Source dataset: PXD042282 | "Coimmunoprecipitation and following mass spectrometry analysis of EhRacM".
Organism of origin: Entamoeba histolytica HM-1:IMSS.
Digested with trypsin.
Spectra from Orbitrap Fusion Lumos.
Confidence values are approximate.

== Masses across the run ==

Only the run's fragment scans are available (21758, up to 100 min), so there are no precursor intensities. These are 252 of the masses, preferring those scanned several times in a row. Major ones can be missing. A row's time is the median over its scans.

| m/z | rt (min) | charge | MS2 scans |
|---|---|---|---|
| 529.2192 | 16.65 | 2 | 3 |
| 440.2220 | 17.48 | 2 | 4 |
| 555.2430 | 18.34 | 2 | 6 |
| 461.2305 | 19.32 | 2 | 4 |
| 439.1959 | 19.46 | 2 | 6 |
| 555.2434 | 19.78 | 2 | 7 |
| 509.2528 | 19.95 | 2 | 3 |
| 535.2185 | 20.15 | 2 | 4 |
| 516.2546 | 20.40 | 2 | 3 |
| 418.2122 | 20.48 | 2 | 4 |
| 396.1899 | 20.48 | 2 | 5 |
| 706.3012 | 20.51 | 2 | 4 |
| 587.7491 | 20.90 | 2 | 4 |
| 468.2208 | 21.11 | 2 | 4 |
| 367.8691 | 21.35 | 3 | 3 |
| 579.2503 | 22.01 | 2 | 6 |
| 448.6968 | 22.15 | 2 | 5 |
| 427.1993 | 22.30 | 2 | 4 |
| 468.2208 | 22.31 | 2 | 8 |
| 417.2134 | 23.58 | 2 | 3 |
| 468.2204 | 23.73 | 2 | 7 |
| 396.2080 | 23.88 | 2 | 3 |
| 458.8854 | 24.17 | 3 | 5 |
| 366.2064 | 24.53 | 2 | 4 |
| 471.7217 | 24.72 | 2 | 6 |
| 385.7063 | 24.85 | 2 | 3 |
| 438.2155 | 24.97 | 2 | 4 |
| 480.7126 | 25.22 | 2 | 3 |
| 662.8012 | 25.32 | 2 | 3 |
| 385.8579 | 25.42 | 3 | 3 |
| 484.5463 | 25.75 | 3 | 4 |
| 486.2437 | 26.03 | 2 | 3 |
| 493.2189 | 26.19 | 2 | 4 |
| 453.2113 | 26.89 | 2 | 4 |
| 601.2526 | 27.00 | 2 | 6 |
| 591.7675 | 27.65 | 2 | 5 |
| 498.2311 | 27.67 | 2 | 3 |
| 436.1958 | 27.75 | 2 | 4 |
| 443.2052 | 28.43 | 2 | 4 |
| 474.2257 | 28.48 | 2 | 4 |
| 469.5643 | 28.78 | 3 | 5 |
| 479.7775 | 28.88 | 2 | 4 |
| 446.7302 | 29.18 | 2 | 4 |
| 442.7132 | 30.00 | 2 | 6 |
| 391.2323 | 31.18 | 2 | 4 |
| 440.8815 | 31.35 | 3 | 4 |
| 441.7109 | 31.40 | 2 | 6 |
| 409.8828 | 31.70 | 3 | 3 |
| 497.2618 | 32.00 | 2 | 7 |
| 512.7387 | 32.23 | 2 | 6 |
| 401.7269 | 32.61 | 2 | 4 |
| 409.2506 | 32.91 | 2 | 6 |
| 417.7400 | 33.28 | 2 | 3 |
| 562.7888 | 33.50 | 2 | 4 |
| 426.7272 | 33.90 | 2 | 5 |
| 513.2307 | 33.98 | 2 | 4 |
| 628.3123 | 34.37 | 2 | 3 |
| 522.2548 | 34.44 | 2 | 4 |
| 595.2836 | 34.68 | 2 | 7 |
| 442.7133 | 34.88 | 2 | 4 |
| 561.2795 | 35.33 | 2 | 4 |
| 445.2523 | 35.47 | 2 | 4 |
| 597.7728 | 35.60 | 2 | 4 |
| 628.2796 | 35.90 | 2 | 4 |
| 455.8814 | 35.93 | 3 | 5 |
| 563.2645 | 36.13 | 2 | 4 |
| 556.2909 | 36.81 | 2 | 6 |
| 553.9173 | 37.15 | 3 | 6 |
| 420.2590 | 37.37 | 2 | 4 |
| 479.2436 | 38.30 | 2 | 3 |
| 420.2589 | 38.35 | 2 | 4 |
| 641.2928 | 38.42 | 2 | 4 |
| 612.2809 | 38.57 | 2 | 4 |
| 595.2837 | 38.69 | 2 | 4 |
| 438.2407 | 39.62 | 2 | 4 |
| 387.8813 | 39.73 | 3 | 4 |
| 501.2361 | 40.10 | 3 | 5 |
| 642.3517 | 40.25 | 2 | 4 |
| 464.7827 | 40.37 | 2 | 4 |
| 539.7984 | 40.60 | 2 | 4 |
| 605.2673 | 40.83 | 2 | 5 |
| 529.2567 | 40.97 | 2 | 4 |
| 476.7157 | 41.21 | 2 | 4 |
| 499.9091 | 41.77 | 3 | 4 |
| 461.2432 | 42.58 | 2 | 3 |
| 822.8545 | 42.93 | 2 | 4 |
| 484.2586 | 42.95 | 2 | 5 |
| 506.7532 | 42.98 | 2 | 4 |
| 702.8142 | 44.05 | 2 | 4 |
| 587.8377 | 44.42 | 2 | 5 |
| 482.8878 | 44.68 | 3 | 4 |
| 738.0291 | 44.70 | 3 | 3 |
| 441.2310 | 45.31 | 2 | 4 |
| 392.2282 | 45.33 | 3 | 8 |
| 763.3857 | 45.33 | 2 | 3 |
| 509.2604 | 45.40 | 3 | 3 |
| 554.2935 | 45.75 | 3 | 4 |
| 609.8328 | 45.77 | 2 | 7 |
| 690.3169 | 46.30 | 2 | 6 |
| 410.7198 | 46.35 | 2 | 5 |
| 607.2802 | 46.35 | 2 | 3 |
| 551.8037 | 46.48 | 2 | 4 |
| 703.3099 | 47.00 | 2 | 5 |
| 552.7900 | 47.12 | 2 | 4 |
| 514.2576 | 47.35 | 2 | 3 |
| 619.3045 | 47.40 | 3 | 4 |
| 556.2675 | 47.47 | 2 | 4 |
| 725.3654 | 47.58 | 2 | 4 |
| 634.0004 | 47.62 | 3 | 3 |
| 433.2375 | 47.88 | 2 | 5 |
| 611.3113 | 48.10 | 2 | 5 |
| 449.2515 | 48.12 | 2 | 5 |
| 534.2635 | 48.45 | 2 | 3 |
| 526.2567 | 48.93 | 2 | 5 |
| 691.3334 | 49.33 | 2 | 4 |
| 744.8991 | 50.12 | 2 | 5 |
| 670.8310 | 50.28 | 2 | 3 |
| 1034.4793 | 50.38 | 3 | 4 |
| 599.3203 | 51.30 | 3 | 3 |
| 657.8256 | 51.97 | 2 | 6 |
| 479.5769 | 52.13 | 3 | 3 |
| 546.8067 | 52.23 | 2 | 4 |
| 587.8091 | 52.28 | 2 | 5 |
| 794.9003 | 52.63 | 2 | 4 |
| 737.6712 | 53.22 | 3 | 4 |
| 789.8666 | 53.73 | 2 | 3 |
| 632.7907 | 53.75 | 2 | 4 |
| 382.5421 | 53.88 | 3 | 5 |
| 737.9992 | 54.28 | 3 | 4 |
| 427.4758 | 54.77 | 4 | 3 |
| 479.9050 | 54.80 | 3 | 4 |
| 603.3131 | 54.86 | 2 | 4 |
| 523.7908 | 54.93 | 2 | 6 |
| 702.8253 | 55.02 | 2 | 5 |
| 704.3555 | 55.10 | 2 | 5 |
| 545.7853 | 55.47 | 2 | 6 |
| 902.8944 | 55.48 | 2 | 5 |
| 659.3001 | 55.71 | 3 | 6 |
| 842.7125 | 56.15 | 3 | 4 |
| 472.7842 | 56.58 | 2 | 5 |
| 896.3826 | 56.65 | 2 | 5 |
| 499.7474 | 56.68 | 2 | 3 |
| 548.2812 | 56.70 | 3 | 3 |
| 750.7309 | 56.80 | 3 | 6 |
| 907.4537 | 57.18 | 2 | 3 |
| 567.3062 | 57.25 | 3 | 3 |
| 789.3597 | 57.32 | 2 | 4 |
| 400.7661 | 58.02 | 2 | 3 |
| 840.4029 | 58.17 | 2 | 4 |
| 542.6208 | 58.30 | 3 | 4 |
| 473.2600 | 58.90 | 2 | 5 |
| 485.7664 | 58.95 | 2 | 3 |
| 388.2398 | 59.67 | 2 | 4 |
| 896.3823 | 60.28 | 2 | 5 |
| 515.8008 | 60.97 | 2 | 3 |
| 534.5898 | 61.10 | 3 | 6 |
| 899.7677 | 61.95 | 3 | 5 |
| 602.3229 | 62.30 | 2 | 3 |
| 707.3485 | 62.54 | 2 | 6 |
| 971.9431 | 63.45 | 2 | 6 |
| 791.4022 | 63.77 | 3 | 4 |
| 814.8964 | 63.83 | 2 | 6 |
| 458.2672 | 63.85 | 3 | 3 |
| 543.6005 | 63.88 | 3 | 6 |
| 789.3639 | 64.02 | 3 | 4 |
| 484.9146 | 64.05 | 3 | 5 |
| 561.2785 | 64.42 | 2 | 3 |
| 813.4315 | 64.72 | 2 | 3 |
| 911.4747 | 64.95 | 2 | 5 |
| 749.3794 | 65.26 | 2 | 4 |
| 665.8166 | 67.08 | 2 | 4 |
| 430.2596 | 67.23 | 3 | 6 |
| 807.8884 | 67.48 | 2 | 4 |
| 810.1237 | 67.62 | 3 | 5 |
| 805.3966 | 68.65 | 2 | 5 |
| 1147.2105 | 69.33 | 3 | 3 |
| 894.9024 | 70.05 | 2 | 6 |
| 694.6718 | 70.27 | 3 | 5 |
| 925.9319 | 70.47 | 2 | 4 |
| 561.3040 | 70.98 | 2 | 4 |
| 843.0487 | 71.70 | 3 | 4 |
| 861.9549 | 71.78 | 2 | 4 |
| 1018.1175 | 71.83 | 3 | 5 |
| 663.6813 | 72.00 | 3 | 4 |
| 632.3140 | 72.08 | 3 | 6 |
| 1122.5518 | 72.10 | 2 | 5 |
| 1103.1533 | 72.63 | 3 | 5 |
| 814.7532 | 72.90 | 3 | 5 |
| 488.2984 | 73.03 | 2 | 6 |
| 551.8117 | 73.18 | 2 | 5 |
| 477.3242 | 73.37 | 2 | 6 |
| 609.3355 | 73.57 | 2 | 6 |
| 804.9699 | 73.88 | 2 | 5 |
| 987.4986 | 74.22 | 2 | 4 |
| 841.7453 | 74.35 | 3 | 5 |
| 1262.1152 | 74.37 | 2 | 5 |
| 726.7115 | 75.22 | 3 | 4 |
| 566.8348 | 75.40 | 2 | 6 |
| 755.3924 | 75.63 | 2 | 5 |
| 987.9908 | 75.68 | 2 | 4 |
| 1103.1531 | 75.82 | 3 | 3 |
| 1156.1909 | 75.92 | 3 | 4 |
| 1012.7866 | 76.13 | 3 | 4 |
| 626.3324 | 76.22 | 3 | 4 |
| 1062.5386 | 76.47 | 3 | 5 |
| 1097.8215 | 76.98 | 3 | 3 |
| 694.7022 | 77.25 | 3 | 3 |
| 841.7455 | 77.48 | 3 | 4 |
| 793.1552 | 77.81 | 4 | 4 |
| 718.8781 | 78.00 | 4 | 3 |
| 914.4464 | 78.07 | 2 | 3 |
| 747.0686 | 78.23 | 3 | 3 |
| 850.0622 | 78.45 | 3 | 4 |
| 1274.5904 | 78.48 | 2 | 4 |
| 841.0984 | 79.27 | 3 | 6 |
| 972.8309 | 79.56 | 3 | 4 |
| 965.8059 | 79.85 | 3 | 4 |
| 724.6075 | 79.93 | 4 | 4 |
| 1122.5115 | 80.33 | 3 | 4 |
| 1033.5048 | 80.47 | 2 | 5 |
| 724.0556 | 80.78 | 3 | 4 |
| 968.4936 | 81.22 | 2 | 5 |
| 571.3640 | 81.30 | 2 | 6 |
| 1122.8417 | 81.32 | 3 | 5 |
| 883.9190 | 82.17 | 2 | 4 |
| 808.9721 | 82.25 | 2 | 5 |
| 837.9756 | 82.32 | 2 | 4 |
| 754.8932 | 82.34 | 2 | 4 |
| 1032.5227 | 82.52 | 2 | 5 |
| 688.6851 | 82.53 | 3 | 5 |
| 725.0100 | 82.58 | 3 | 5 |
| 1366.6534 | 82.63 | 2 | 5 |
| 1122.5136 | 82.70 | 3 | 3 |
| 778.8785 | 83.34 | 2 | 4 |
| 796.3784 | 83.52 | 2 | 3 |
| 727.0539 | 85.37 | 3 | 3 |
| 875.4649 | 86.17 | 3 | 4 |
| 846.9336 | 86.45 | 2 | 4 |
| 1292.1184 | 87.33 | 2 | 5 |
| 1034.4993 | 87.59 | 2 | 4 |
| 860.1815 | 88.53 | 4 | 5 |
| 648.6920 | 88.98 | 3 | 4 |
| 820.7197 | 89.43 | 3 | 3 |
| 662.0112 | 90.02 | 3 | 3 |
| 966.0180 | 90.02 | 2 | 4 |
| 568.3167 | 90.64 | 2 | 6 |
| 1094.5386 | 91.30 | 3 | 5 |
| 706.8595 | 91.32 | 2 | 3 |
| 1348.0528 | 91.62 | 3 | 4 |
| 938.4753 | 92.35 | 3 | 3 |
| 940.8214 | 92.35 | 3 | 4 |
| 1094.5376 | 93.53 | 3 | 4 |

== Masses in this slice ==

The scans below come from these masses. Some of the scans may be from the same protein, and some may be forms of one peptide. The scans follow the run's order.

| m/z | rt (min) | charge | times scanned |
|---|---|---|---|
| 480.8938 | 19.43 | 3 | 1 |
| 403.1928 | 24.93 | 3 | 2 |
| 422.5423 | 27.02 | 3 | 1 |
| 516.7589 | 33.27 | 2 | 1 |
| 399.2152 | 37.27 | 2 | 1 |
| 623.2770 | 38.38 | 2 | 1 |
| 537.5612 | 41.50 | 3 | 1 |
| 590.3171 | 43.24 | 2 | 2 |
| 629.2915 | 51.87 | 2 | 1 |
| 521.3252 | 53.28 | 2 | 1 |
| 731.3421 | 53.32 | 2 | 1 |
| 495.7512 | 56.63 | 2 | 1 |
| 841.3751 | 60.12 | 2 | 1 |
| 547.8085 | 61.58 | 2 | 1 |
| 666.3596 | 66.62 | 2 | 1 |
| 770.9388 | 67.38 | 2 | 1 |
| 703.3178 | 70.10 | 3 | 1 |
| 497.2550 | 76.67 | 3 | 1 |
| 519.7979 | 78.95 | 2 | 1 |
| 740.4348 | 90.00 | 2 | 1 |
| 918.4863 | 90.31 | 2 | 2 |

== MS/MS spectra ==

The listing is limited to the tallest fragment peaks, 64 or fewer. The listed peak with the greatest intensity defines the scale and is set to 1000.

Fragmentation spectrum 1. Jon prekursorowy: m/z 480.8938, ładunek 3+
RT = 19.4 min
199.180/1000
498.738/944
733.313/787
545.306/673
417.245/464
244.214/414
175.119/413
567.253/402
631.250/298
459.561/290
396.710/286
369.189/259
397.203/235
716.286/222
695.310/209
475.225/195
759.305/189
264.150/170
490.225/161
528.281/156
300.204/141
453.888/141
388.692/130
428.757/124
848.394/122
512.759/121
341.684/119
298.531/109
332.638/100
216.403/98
Best candidate: RPDM(+15.99)DQHQLER (prob. 0.99)
Fragment matches:
175.119: y1+
264.150: y4-H2O++
341.684: y5++
369.189: b3+
396.710: y6-H2O++
397.203: y6-NH3++
417.245: y3+
459.561: parent-CH4SO+++
528.281: y4-NH3+
545.306: y4+
567.253: b5-CH4SO+
631.250: b5+
695.310: b6-CH4SO+
759.305: b6+

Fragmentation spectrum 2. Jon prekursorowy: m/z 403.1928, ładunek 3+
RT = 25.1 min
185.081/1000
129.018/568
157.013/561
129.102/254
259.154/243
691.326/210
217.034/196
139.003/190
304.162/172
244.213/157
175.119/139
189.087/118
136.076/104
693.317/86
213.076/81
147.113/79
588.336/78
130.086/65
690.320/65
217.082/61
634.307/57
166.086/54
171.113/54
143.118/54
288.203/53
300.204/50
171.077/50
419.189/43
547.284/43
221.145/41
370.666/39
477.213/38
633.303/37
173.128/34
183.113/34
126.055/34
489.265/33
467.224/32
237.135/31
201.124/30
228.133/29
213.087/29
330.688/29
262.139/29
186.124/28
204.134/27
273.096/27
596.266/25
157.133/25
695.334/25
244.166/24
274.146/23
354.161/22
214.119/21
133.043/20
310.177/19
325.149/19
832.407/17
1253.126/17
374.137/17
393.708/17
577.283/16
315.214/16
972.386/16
Best candidate: VM(+15.99)EGDLKDER (prob. 0.90)
Fragment matches:
175.119: y1+
183.113: b2-CH4SO+
274.146: y4++
304.162: y2+
330.688: y5++
419.189: y3+
547.284: y4+

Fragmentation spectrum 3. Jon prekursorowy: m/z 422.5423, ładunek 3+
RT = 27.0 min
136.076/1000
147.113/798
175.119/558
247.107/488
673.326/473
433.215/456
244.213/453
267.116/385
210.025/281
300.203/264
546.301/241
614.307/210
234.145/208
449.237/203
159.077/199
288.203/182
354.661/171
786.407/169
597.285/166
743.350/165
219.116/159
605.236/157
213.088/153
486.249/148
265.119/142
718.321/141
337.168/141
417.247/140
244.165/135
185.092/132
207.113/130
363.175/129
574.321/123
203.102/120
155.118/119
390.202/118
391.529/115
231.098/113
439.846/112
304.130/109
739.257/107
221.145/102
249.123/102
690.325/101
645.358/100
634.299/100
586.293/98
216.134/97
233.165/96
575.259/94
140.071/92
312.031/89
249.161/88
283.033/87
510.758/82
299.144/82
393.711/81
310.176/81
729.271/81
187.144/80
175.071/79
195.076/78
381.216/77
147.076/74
Best candidate: GTSSFISHNTSK (prob. 0.99)
Fragment matches:
147.113: y1+
159.077: b2+
216.134: y2-H2O+
234.145: y2+
337.168: y6++
393.711: y7++
449.237: y4+
510.758: y9++
586.293: y5+
673.326: y6+
786.407: y7+

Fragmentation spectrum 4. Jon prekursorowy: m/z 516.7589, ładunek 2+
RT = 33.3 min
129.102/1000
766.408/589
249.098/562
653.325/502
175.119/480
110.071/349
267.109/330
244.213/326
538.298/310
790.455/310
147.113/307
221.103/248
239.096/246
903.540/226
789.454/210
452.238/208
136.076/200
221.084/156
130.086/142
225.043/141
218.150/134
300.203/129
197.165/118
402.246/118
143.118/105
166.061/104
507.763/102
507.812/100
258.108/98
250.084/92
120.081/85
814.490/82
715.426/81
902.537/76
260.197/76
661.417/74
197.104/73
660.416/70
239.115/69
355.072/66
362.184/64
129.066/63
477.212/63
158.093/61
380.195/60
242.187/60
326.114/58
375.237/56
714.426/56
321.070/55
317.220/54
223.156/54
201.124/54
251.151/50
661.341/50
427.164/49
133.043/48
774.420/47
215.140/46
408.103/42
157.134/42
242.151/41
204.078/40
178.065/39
Best candidate: EHIDYTVR (prob. 0.99)
Fragment matches:
110.071: Imm-H
136.076: Imm-Y
158.093: y1-NH3+
175.119: y1+
201.124: int TV
223.156: int HI-CO
239.115: a2+
249.098: b2-H2O+
251.151: int HI
267.109: b2+
362.184: b3-H2O+
375.237: y3+
380.195: b3+
452.238: y7++
477.212: b4-H2O+
538.298: y4+
653.325: y5+
766.408: y6+

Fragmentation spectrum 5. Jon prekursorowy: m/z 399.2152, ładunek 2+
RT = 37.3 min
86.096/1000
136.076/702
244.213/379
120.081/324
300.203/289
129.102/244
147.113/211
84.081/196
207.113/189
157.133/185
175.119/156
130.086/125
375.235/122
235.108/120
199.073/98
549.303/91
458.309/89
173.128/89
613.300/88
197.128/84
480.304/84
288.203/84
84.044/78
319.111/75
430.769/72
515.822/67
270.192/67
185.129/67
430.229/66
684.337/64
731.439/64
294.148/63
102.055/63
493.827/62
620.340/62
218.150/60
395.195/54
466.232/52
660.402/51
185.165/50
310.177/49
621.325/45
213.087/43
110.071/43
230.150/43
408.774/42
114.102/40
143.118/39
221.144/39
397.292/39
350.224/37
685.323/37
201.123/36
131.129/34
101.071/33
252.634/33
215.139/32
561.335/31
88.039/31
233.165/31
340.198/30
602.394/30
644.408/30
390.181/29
Best candidate: LAFATM(+15.99)K (prob. 0.98)
Fragment matches:
84.081: Imm-K-NH3
86.096: Imm-L/I
120.081: Imm-F
129.102: y1-H2O+
130.086: y1-NH3+
147.113: y1+
157.133: a2+
185.129: b2+
230.150: y2-CH4SO+
294.148: y2+
395.195: y3+
466.232: y4+
549.303: y5-CH4SO+
613.300: y5+
620.340: y6-CH4SO+
684.337: y6+

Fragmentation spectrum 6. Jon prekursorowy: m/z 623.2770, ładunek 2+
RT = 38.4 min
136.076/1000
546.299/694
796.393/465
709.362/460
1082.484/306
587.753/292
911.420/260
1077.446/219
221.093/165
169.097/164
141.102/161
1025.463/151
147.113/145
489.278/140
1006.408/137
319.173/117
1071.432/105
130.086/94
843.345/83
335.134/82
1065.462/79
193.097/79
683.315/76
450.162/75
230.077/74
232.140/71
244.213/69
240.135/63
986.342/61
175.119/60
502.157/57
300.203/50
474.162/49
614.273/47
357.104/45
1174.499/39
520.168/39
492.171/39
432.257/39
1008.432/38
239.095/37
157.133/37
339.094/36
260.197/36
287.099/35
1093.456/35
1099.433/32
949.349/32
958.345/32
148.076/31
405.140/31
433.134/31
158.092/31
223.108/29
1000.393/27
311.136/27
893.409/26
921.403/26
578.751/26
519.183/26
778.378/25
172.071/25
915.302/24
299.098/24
Best candidate: YGNDSYGGLSGR (prob. 0.99)
Fragment matches:
136.076: Imm-Y
158.092: y1-NH3+
172.071: int GN
175.119: y1+
193.097: a2+
221.093: b2+
230.077: int ND
232.140: y2+
287.099: int GND
319.173: y3+
335.134: b3+
432.257: y4+
433.134: b4-NH3+
450.162: b4+
489.278: y5+
519.183: b5-H2O+
520.168: b5-NH3+
546.299: y6+
614.273: parent-H2O++
709.362: y7+
778.378: y8-H2O+
796.393: y8+
893.409: y9-H2O+
911.420: y9+
1008.432: y10-NH3+
1025.463: y10+
1065.462: y11-NH3+
1071.432: b11+
1082.484: y11+

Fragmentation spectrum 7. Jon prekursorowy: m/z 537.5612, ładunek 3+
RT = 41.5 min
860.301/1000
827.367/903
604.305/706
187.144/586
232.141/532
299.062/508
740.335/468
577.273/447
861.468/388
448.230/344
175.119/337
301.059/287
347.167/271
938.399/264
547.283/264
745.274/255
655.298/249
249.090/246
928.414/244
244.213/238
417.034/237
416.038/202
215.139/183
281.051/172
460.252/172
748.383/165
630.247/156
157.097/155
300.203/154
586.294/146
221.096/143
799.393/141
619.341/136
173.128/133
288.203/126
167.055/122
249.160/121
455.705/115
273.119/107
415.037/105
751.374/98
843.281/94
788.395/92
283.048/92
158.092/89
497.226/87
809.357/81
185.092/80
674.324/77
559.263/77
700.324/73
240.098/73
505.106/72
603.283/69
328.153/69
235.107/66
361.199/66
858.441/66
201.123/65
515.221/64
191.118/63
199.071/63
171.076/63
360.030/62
Best candidate: NRDEDDDFGSIDGR (prob. 0.99)
Fragment matches:
158.092: y1-NH3+
175.119: y1+
232.141: y2+
347.167: y3+
460.252: y4+
515.221: b4+
547.283: y5+
586.294: y6-H2O+
604.305: y6+
630.247: b5+
745.274: b6+
751.374: y7+
843.281: b7-NH3+
860.301: b7+
Apparently also in the isolation window: M(+15.99)TSYESWR (2+, m/z 538.23): b2+ 249.090, y2+ 361.199, y3+ 448.230, y4+ 577.273, y5+ 740.335, y6+ 827.367, y7+ 928.414

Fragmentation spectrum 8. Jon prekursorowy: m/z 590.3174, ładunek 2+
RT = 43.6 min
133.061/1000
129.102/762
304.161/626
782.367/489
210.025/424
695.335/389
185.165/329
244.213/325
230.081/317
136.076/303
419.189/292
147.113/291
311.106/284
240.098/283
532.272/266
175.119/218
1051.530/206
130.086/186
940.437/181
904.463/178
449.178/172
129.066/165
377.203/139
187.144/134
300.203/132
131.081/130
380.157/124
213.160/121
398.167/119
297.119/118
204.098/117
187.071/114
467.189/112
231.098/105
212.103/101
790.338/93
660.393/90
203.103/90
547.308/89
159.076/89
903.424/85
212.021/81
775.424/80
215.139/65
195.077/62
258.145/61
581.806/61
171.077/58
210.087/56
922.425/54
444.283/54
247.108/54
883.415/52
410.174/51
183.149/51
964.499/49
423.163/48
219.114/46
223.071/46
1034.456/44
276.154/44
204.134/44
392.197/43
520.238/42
Best candidate: KFEDIGITEK (prob. 0.90)
Fragment matches:
129.102: y1-H2O+
130.086: y1-NH3+
147.113: y1+
258.145: y2-H2O+
276.154: y2+
377.203: y3+
520.238: b4+
547.308: y5+
581.806: parent-NH3++
660.393: y6+
775.424: y7+
1051.530: y9+

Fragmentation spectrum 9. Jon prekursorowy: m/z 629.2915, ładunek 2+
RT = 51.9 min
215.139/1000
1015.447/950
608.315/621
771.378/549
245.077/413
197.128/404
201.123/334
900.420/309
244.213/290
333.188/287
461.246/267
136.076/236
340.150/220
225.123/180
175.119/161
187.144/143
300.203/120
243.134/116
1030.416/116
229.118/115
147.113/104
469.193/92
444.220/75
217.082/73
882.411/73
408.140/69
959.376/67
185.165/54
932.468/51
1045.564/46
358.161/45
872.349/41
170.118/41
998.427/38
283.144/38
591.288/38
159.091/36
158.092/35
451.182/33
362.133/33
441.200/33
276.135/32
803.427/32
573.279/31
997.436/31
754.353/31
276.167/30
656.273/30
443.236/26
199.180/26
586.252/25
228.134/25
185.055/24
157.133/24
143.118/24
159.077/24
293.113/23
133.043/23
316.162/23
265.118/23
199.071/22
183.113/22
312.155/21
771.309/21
Best candidate: EIDEYFQGTR (prob. 0.99)
Fragment matches:
136.076: Imm-Y
158.092: y1-NH3+
159.077: int GT
175.119: y1+
201.123: int ID-CO
215.139: a2+
217.082: int DE-CO
225.123: b2-H2O+
229.118: int ID
243.134: b2+
245.077: int DE
265.118: int EY-CO
276.135: int FQ
276.167: y2+
293.113: int EY
316.162: y3-NH3+
333.188: y3+
340.150: b3-H2O+
358.161: b3+
408.140: int DEY
443.236: y4-H2O+
444.220: y4-NH3+
461.246: y4+
469.193: b4-H2O+
591.288: y5-NH3+
608.315: y5+
754.353: y6-NH3+
771.378: y6+
882.411: y7-H2O+
900.420: y7+
997.436: y8-H2O+
998.427: y8-NH3+
1015.447: y8+

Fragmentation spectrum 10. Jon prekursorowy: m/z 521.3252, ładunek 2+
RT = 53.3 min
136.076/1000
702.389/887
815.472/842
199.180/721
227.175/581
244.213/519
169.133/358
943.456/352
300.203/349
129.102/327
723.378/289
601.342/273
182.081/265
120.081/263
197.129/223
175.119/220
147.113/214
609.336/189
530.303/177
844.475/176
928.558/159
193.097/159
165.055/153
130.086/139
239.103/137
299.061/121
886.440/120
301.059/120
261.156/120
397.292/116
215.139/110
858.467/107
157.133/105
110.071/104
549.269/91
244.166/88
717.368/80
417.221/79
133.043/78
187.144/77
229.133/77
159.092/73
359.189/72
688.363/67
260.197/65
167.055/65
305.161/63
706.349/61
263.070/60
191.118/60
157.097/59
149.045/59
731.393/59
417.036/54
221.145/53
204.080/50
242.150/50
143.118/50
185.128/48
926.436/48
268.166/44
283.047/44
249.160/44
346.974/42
Best candidate: ILITAIQNR (prob. 0.99)
Fragment matches:
175.119: y1+
199.180: a2+
227.175: b2+
417.221: y3+
530.303: y4+
601.342: y5+
702.389: y6+
815.472: y7+
928.558: y8+
Apparently also in the isolation window: VGYNSSLFR (2+, m/z 521.77): b2+ 157.097, y5+ 609.336, y6+ 723.378, y7+ 886.440, y8+ 943.456

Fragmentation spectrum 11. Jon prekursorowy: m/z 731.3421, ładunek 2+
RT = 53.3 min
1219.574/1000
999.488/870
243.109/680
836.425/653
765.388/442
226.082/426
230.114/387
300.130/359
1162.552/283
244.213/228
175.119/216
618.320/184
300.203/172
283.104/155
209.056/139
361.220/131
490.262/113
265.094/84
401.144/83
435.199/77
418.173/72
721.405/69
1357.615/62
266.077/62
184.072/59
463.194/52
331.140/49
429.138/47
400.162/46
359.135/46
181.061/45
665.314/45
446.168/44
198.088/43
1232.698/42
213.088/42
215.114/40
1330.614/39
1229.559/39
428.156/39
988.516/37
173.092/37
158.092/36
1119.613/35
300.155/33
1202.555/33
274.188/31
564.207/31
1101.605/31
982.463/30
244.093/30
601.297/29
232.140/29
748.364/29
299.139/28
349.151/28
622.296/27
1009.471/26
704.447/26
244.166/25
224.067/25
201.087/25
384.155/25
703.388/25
Best candidate: NQGYYAFQESVR (prob. 0.99)
Fragment matches:
158.092: y1-NH3+
175.119: y1+
215.114: a2+
226.082: b2-NH3+
243.109: b2+
274.188: y2+
283.104: b3-NH3+
300.130: b3+
349.151: int QGY
361.220: y3+
384.155: int GYY
435.199: a4+
446.168: b4-NH3+
463.194: b4+
490.262: y4+
601.297: y5-NH3+
618.320: y5+
665.314: y11-H2O++
748.364: y6-NH3+
765.388: y6+
836.425: y7+
982.463: y8-NH3+
999.488: y8+
1162.552: y9+
1202.555: y10-NH3+
1219.574: y10+
1330.614: y11-NH3+

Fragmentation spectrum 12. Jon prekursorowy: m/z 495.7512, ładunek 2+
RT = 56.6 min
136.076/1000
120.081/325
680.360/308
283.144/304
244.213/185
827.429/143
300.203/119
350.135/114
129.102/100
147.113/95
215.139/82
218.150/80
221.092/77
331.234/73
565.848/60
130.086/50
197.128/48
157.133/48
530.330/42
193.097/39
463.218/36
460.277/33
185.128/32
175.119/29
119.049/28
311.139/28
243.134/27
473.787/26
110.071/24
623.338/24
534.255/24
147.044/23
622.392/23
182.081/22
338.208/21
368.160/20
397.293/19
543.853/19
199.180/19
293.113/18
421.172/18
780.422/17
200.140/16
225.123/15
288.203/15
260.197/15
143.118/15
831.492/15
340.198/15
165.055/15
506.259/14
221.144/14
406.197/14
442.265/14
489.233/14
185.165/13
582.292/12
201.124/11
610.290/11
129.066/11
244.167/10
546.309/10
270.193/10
Best candidate: YFGYELAK (prob. 0.99)
Fragment matches:
120.081: Imm-F
129.102: y1-H2O+
130.086: y1-NH3+
136.076: Imm-Y
147.113: y1+
157.133: int LA-CO
185.128: int LA
193.097: int GY-CO
200.140: y2-H2O+
201.124: y2-NH3+
215.139: int EL-CO
218.150: y2+
221.092: int GY
225.123: int EL-H2O
243.134: int EL
283.144: a2+
293.113: int YE
311.139: b2+
331.234: y3+
350.135: int GYE
368.160: b3+
406.197: int YEL
442.265: y4-H2O+
460.277: y4+
463.218: int GYEL
623.338: y5+
680.360: y6+
827.429: y7+

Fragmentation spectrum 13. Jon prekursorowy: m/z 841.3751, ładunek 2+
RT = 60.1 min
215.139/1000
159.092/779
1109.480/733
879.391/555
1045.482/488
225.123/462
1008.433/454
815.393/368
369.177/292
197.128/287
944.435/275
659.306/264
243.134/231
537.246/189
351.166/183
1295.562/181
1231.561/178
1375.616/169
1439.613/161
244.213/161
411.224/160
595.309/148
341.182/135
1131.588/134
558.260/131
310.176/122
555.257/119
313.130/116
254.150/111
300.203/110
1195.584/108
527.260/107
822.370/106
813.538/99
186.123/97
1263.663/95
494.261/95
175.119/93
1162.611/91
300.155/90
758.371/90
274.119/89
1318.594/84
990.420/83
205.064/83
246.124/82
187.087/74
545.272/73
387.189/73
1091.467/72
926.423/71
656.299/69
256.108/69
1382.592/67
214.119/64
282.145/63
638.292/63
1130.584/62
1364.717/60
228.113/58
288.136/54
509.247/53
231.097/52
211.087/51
Best candidate: ELGSWTEGYTM(+15.99)TYK (prob. 0.99)
Fragment matches:
159.092: Imm-W
215.139: a2+
225.123: b2-H2O+
231.097: int TE
243.134: b2+
246.124: int SW-CO
256.108: int SW-H2O
274.119: int SW
282.145: b3-H2O+
288.136: int WT
300.155: b3+
310.176: y2+
369.177: b4-H2O+
387.189: b4+
411.224: y3+
494.261: y4-CH4SO+
555.257: b5-H2O+
558.260: y4+
595.309: y5-CH4SO+
656.299: b6-H2O+
659.306: y5+
758.371: y6-CH4SO+
815.393: y7-CH4SO+
822.370: y6+
879.391: y7+
944.435: y8-CH4SO+
990.420: y8-H2O+
1008.433: y8+
1045.482: y9-CH4SO+
1091.467: y9-H2O+
1109.480: y9+
1231.561: y10-CH4SO+
1295.562: y10+
1318.594: y11-CH4SO+
1375.616: y12-CH4SO+
1382.592: y11+
1439.613: y12+

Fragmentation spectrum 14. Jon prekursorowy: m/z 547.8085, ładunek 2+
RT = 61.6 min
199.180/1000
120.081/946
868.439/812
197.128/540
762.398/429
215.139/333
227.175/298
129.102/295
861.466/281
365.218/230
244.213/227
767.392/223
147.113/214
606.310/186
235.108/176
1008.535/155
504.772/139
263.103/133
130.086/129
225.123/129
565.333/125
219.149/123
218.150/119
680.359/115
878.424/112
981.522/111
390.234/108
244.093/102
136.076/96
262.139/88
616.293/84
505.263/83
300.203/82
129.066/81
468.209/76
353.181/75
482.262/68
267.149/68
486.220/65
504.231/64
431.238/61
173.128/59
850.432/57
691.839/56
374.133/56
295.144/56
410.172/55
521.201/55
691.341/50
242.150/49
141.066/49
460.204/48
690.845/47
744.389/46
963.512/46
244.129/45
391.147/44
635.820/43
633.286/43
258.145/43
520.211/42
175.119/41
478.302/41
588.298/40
Best candidate: LLTSDSLFAK (prob. 0.99)
Fragment matches:
120.081: Imm-F
129.102: y1-H2O+
130.086: y1-NH3+
147.113: y1+
197.128: int LT-H2O
199.180: a2+
215.139: int LT
218.150: y2+
227.175: b2+
365.218: y3+
391.147: int TSDS
478.302: y4+
482.262: y9-H2O++
565.333: y5+
680.359: y6+
767.392: y7+
850.432: y8-H2O+
868.439: y8+
963.512: y9-H2O+
981.522: y9+

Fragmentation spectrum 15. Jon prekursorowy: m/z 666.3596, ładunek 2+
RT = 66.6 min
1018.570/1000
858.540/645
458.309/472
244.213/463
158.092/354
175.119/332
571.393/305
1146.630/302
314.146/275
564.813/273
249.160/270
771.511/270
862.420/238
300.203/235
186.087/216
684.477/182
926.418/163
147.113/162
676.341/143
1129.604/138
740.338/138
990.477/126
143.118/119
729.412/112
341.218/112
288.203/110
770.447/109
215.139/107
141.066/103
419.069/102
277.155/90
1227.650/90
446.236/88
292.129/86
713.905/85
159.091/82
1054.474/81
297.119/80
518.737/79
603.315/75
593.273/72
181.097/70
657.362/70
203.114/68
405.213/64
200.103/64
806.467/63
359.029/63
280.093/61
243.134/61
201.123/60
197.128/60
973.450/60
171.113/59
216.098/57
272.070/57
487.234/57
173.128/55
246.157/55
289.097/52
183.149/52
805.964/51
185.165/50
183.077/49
Best candidate: NAQC(+57.02)SSLIGLIR (prob. 0.99)
Fragment matches:
143.118: int IG-CO
158.092: a2+
171.113: int IG
173.128: int SL-CO
175.119: y1+
186.087: b2+
200.103: int AQ
201.123: int SL
288.203: y2+
289.097: int QC(+57.02)
297.119: b3-NH3+
314.146: b3+
458.309: y4+
564.813: y10-H2O++
571.393: y5+
684.477: y6+
771.511: y7+
858.540: y8+
1018.570: y9+
1129.604: y10-NH3+
1146.630: y10+
Apparently also in the isolation window: IYQWFM(+15.99)GVDR (2+, m/z 665.82): b2+ 277.155, b3+ 405.213, y4+ 446.236, y5+ 593.273, y6+ 740.338, y7+ 926.418, y8+ 1054.474

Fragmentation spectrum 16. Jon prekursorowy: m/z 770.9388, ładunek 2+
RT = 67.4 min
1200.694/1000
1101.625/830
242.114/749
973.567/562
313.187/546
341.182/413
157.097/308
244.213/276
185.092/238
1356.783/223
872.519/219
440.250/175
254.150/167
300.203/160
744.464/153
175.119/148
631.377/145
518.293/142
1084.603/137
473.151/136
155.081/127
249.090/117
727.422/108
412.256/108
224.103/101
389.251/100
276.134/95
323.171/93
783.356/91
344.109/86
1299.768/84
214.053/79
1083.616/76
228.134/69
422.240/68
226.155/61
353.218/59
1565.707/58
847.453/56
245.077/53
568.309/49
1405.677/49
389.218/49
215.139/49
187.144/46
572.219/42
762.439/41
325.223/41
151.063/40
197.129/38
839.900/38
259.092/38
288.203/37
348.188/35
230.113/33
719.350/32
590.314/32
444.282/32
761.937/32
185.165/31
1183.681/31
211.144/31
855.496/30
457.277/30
Best candidate: SPGVVQTQLIETLR (prob. 0.99)
Fragment matches:
155.081: int PG
157.097: a2+
175.119: y1+
185.092: b2+
187.144: int TL-CO
197.129: int TL-H2O
215.139: int TL
224.103: b3-H2O+
228.134: int VQ
230.113: int QT
242.114: b3+
254.150: int PGV
288.203: y2+
313.187: a4+
323.171: b4-H2O+
341.182: b4+
353.218: int PGVV
389.251: y3+
412.256: a5+
422.240: b5-H2O+
440.250: b5+
518.293: y4+
568.309: b6+
631.377: y5+
727.422: y13++
744.464: y6+
761.937: parent-H2O++
762.439: parent-H2O++ iso1
855.496: y7-NH3+
872.519: y7+
973.567: y8+
1083.616: y9-H2O+
1084.603: y9-NH3+
1101.625: y9+
1200.694: y10+
1299.768: y11+
1356.783: y12+

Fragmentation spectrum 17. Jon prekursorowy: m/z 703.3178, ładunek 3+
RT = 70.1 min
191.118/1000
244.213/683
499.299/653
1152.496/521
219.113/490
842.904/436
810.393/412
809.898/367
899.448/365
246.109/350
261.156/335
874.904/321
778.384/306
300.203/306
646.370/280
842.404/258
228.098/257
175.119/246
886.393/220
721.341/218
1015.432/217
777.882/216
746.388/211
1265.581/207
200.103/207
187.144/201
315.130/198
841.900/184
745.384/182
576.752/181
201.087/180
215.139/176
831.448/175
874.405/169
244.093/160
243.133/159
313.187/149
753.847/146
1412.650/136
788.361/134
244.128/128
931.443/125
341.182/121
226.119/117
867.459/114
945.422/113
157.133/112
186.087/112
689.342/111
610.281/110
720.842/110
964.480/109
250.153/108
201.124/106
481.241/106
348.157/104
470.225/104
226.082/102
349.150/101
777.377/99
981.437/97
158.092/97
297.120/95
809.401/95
Best candidate: FAENAYFIHEFEEGYNK (prob. 0.99)
Fragment matches:
191.118: a2+
219.113: b2+
244.128: y2-NH3+
261.156: y2+
297.120: int AEN-H2O
315.130: int AEN
348.157: b3+
349.150: int NAY
481.241: y4+
576.752: y9++
610.281: y5+
788.361: y12++
886.393: y7+
945.422: y15++
1015.432: y8+
1152.496: y9+
1265.581: y10+
1412.650: y11+

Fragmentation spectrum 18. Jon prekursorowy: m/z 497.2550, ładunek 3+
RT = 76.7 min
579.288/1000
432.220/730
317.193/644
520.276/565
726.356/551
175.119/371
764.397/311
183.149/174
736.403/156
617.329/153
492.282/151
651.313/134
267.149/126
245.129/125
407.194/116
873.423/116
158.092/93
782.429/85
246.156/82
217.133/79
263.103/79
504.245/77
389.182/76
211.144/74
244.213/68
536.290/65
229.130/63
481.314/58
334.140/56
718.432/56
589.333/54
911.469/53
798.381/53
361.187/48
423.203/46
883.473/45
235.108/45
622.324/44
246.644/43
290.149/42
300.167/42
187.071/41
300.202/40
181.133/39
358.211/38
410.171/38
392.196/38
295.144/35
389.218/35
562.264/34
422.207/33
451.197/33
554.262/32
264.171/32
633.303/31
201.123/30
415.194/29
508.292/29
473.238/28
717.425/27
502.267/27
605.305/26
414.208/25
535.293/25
Best candidate: KYDIPFFFDAAR (prob. 0.99)
Fragment matches:
158.092: y1-NH3+
175.119: y1+
183.149: int IP-CO
187.071: int DA
211.144: int IP
217.133: int PF-CO
229.130: y2-NH3+
235.108: int FD-CO
245.129: int PF
246.156: y2+
263.103: int FD
264.171: a2+
267.149: int FF-CO
290.149: y5++
295.144: int FF
300.167: y3-NH3+
317.193: y3+
334.140: int FDA
358.211: int IPF
389.182: b3-H2O+
392.196: int PFF
407.194: b3+
410.171: int FFD
414.208: y4-H2O+
415.194: y4-NH3+
432.220: y4+
473.238: int DIPF
492.282: a4+
502.267: b4-H2O+
520.276: b4+
562.264: y5-NH3+
579.288: y5+
589.333: a5+
617.329: b5+
726.356: y6+
736.403: a6+
764.397: b6+
873.423: y7+
883.473: a7+
911.469: b7+

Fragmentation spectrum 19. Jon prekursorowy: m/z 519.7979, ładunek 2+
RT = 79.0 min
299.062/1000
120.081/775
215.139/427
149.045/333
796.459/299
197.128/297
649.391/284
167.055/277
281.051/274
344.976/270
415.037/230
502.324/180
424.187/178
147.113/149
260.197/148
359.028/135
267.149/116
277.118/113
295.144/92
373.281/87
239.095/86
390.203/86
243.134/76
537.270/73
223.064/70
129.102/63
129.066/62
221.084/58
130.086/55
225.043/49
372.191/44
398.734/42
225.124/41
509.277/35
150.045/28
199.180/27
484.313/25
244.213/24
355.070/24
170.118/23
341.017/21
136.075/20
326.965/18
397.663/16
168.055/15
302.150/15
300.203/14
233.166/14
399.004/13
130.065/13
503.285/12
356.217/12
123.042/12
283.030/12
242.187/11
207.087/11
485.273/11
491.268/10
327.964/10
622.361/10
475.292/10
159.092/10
Best candidate: EIFFEILK (prob. 0.99)
Fragment matches:
120.081: Imm-F
129.102: y1-H2O+
130.086: y1-NH3+
147.113: y1+
215.139: a2+
225.124: b2-H2O+
242.187: y2-H2O+
243.134: b2+
260.197: y2+
267.149: int FF-CO
277.118: int FE
295.144: int FF
356.217: int EIL
372.191: b3-H2O+
373.281: y3+
390.203: b3+
398.734: y6++
424.187: int FFE
484.313: y4-H2O+
502.324: y4+
503.285: int FEIL
509.277: a4+
537.270: b4+
649.391: y5+
796.459: y6+

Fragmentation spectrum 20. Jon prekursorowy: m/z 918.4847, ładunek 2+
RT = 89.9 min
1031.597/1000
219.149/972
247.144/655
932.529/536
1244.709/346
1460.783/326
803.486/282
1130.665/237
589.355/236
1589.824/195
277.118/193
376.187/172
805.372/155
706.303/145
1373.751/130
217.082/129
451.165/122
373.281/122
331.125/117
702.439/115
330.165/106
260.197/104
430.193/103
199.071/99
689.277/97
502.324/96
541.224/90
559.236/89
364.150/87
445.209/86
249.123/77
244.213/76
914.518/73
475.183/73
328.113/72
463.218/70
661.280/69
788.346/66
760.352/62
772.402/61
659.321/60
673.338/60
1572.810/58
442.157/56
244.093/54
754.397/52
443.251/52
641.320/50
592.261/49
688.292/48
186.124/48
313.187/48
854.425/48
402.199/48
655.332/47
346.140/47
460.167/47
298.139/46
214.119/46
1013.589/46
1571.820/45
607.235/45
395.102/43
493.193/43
Best candidate: VFESENVVETLSELIK (prob. 0.99)
Fragment matches:
186.124: int NV-CO
199.071: int ES-H2O
214.119: int NV
217.082: int ES
219.149: a2+
244.093: int EN
247.144: b2+
249.123: int FE-CO
260.197: y2+
277.118: int FE
313.187: int NVV
330.165: int VET
331.125: int SEN
346.140: int FES-H2O
364.150: int FES
373.281: y3+
376.187: b3+
430.193: int SENV
443.251: int VETL
445.209: b4-H2O+
460.167: int ESEN
463.218: b4+
493.193: int FESE
502.324: y4+
589.355: y5+
592.261: b5+
688.292: b6-H2O+
689.277: b6-NH3+
702.439: y6+
706.303: b6+
788.346: b7-NH3+
803.486: y7+
805.372: b7+
914.518: y8-H2O+
932.529: y8+
1013.589: y9-H2O+
1031.597: y9+
1130.665: y10+
1244.709: y11+
1373.751: y12+
1460.783: y13+
1571.820: y14-H2O+
1572.810: y14-NH3+
1589.824: y14+

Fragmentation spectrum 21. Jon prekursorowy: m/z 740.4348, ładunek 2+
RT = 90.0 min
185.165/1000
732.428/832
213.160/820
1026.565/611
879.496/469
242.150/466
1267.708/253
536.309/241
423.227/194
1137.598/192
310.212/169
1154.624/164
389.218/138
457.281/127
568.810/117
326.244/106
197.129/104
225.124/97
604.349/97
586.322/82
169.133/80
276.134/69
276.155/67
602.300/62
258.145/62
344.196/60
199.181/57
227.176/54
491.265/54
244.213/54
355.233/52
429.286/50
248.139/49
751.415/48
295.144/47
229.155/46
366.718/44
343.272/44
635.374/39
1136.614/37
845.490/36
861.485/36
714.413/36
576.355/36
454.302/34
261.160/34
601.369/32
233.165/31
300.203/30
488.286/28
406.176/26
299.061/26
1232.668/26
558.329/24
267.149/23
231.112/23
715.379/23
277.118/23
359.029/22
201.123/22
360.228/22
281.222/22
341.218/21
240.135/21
Best candidate: VILQFFPVLFEK (prob. 0.99)
Fragment matches:
169.133: int PV-CO
185.165: a2+
197.129: int PV
199.181: int IL-CO
213.160: b2+
227.176: int IL
233.165: int LF-CO
242.150: int LQ
248.139: int QF-CO
258.145: y2-H2O+
261.160: int LF
267.149: int FF-CO
276.134: int QF
276.155: y2+
277.118: int FE
295.144: int FF
310.212: int PVL
326.244: b3+
344.196: int FPV
355.233: int ILQ
360.228: int VLF
366.718: y6++
389.218: int LQF
423.227: y3+
454.302: b4+
457.281: int FPVL
491.265: int FFPV
536.309: y4+
568.810: y9-H2O++
586.322: int PVLFE
601.369: b5+
635.374: y5+
714.413: y6-H2O+
732.428: y6+
845.490: b7+
861.485: y7-H2O+
879.496: y7+
1026.565: y8+
1136.614: y9-H2O+
1137.598: y9-NH3+
1154.624: y9+
1267.708: y10+

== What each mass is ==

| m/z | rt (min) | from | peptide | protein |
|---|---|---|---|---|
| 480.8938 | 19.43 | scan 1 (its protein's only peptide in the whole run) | RPDM(+15.99)DQHQLER | Gtpase activating protein, putative (C4M463) (rests on one peptide) |
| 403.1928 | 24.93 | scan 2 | VM(+15.99)EGDLKDER | Importin, putative (C4M5I7) |
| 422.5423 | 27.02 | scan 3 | GTSSFISHNTSK | Importin, putative (C4M5I7) |
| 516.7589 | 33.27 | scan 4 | EHIDYTVR | Tryptophanase, putative (C4M571) |
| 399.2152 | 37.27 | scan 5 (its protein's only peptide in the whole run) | LAFATM(+15.99)K | Longin domain-containing protein (A0A8U0WPJ3) (rests on one peptide) |
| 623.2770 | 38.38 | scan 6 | YGNDSYGGLSGR | Tryptophanase, putative (C4M571) |
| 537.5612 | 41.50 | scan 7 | NRDEDDDFGSIDGR | Importin, putative (C4M5I7) |
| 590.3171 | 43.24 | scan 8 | KFEDIGITEK | Uncharacterized protein (C4M2I6) |
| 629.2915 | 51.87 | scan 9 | EIDEYFQGTR | Uncharacterized protein (C4M2I6) |
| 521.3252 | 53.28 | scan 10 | ILITAIQNR | Importin, putative (C4M5I7) |
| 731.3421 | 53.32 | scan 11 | NQGYYAFQESVR | Tryptophanase, putative (C4M571) |
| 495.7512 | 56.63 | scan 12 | YFGYELAK | Tryptophanase, putative (C4M571) |
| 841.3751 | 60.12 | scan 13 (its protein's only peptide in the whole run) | ELGSWTEGYTM(+15.99)TYK | CBM20 domain-containing protein (C4M146) (rests on one peptide) |
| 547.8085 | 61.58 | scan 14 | LLTSDSLFAK | Importin, putative (C4M5I7) |
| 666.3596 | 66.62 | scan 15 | NAQC(+57.02)SSLIGLIR | Importin, putative (C4M5I7) |
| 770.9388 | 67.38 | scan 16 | SPGVVQTQLIETLR | Importin, putative (C4M5I7) |
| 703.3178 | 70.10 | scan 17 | FAENAYFIHEFEEGYNK | Tryptophanase, putative (C4M571) |
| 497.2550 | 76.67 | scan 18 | KYDIPFFFDAAR | Tryptophanase, putative (C4M571) |
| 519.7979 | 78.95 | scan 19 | EIFFEILK | Importin, putative (C4M5I7) |
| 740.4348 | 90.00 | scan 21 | VILQFFPVLFEK | Importin, putative (C4M5I7) |
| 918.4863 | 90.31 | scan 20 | VFESENVVETLSELIK | Importin, putative (C4M5I7) |

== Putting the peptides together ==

- Scans 2, 3, 7, 10, 14, 15, 16, 19, 20 and 21: 10 peptides of Importin, putative (EHI_001760, C4M5I7). These scans cover residues 93-106, 178-186, 239-262, 317-328, 354-367, 537-552, 630-639, 932-939 and 941-950 of its 980 residues.
- Scans 4, 6, 11, 12, 17 and 18: 6 peptides of Tryptophanase, putative (EHI_111610, C4M571). These scans cover residues 80-91, 268-296, 359-370, 397-404 and 491-498 of its 538 residues.
- Scans 8 and 9: 2 peptides of Uncharacterized protein (EHI_054670, C4M2I6). These scans cover residues 92-101 and 144-153 of its 186 residues.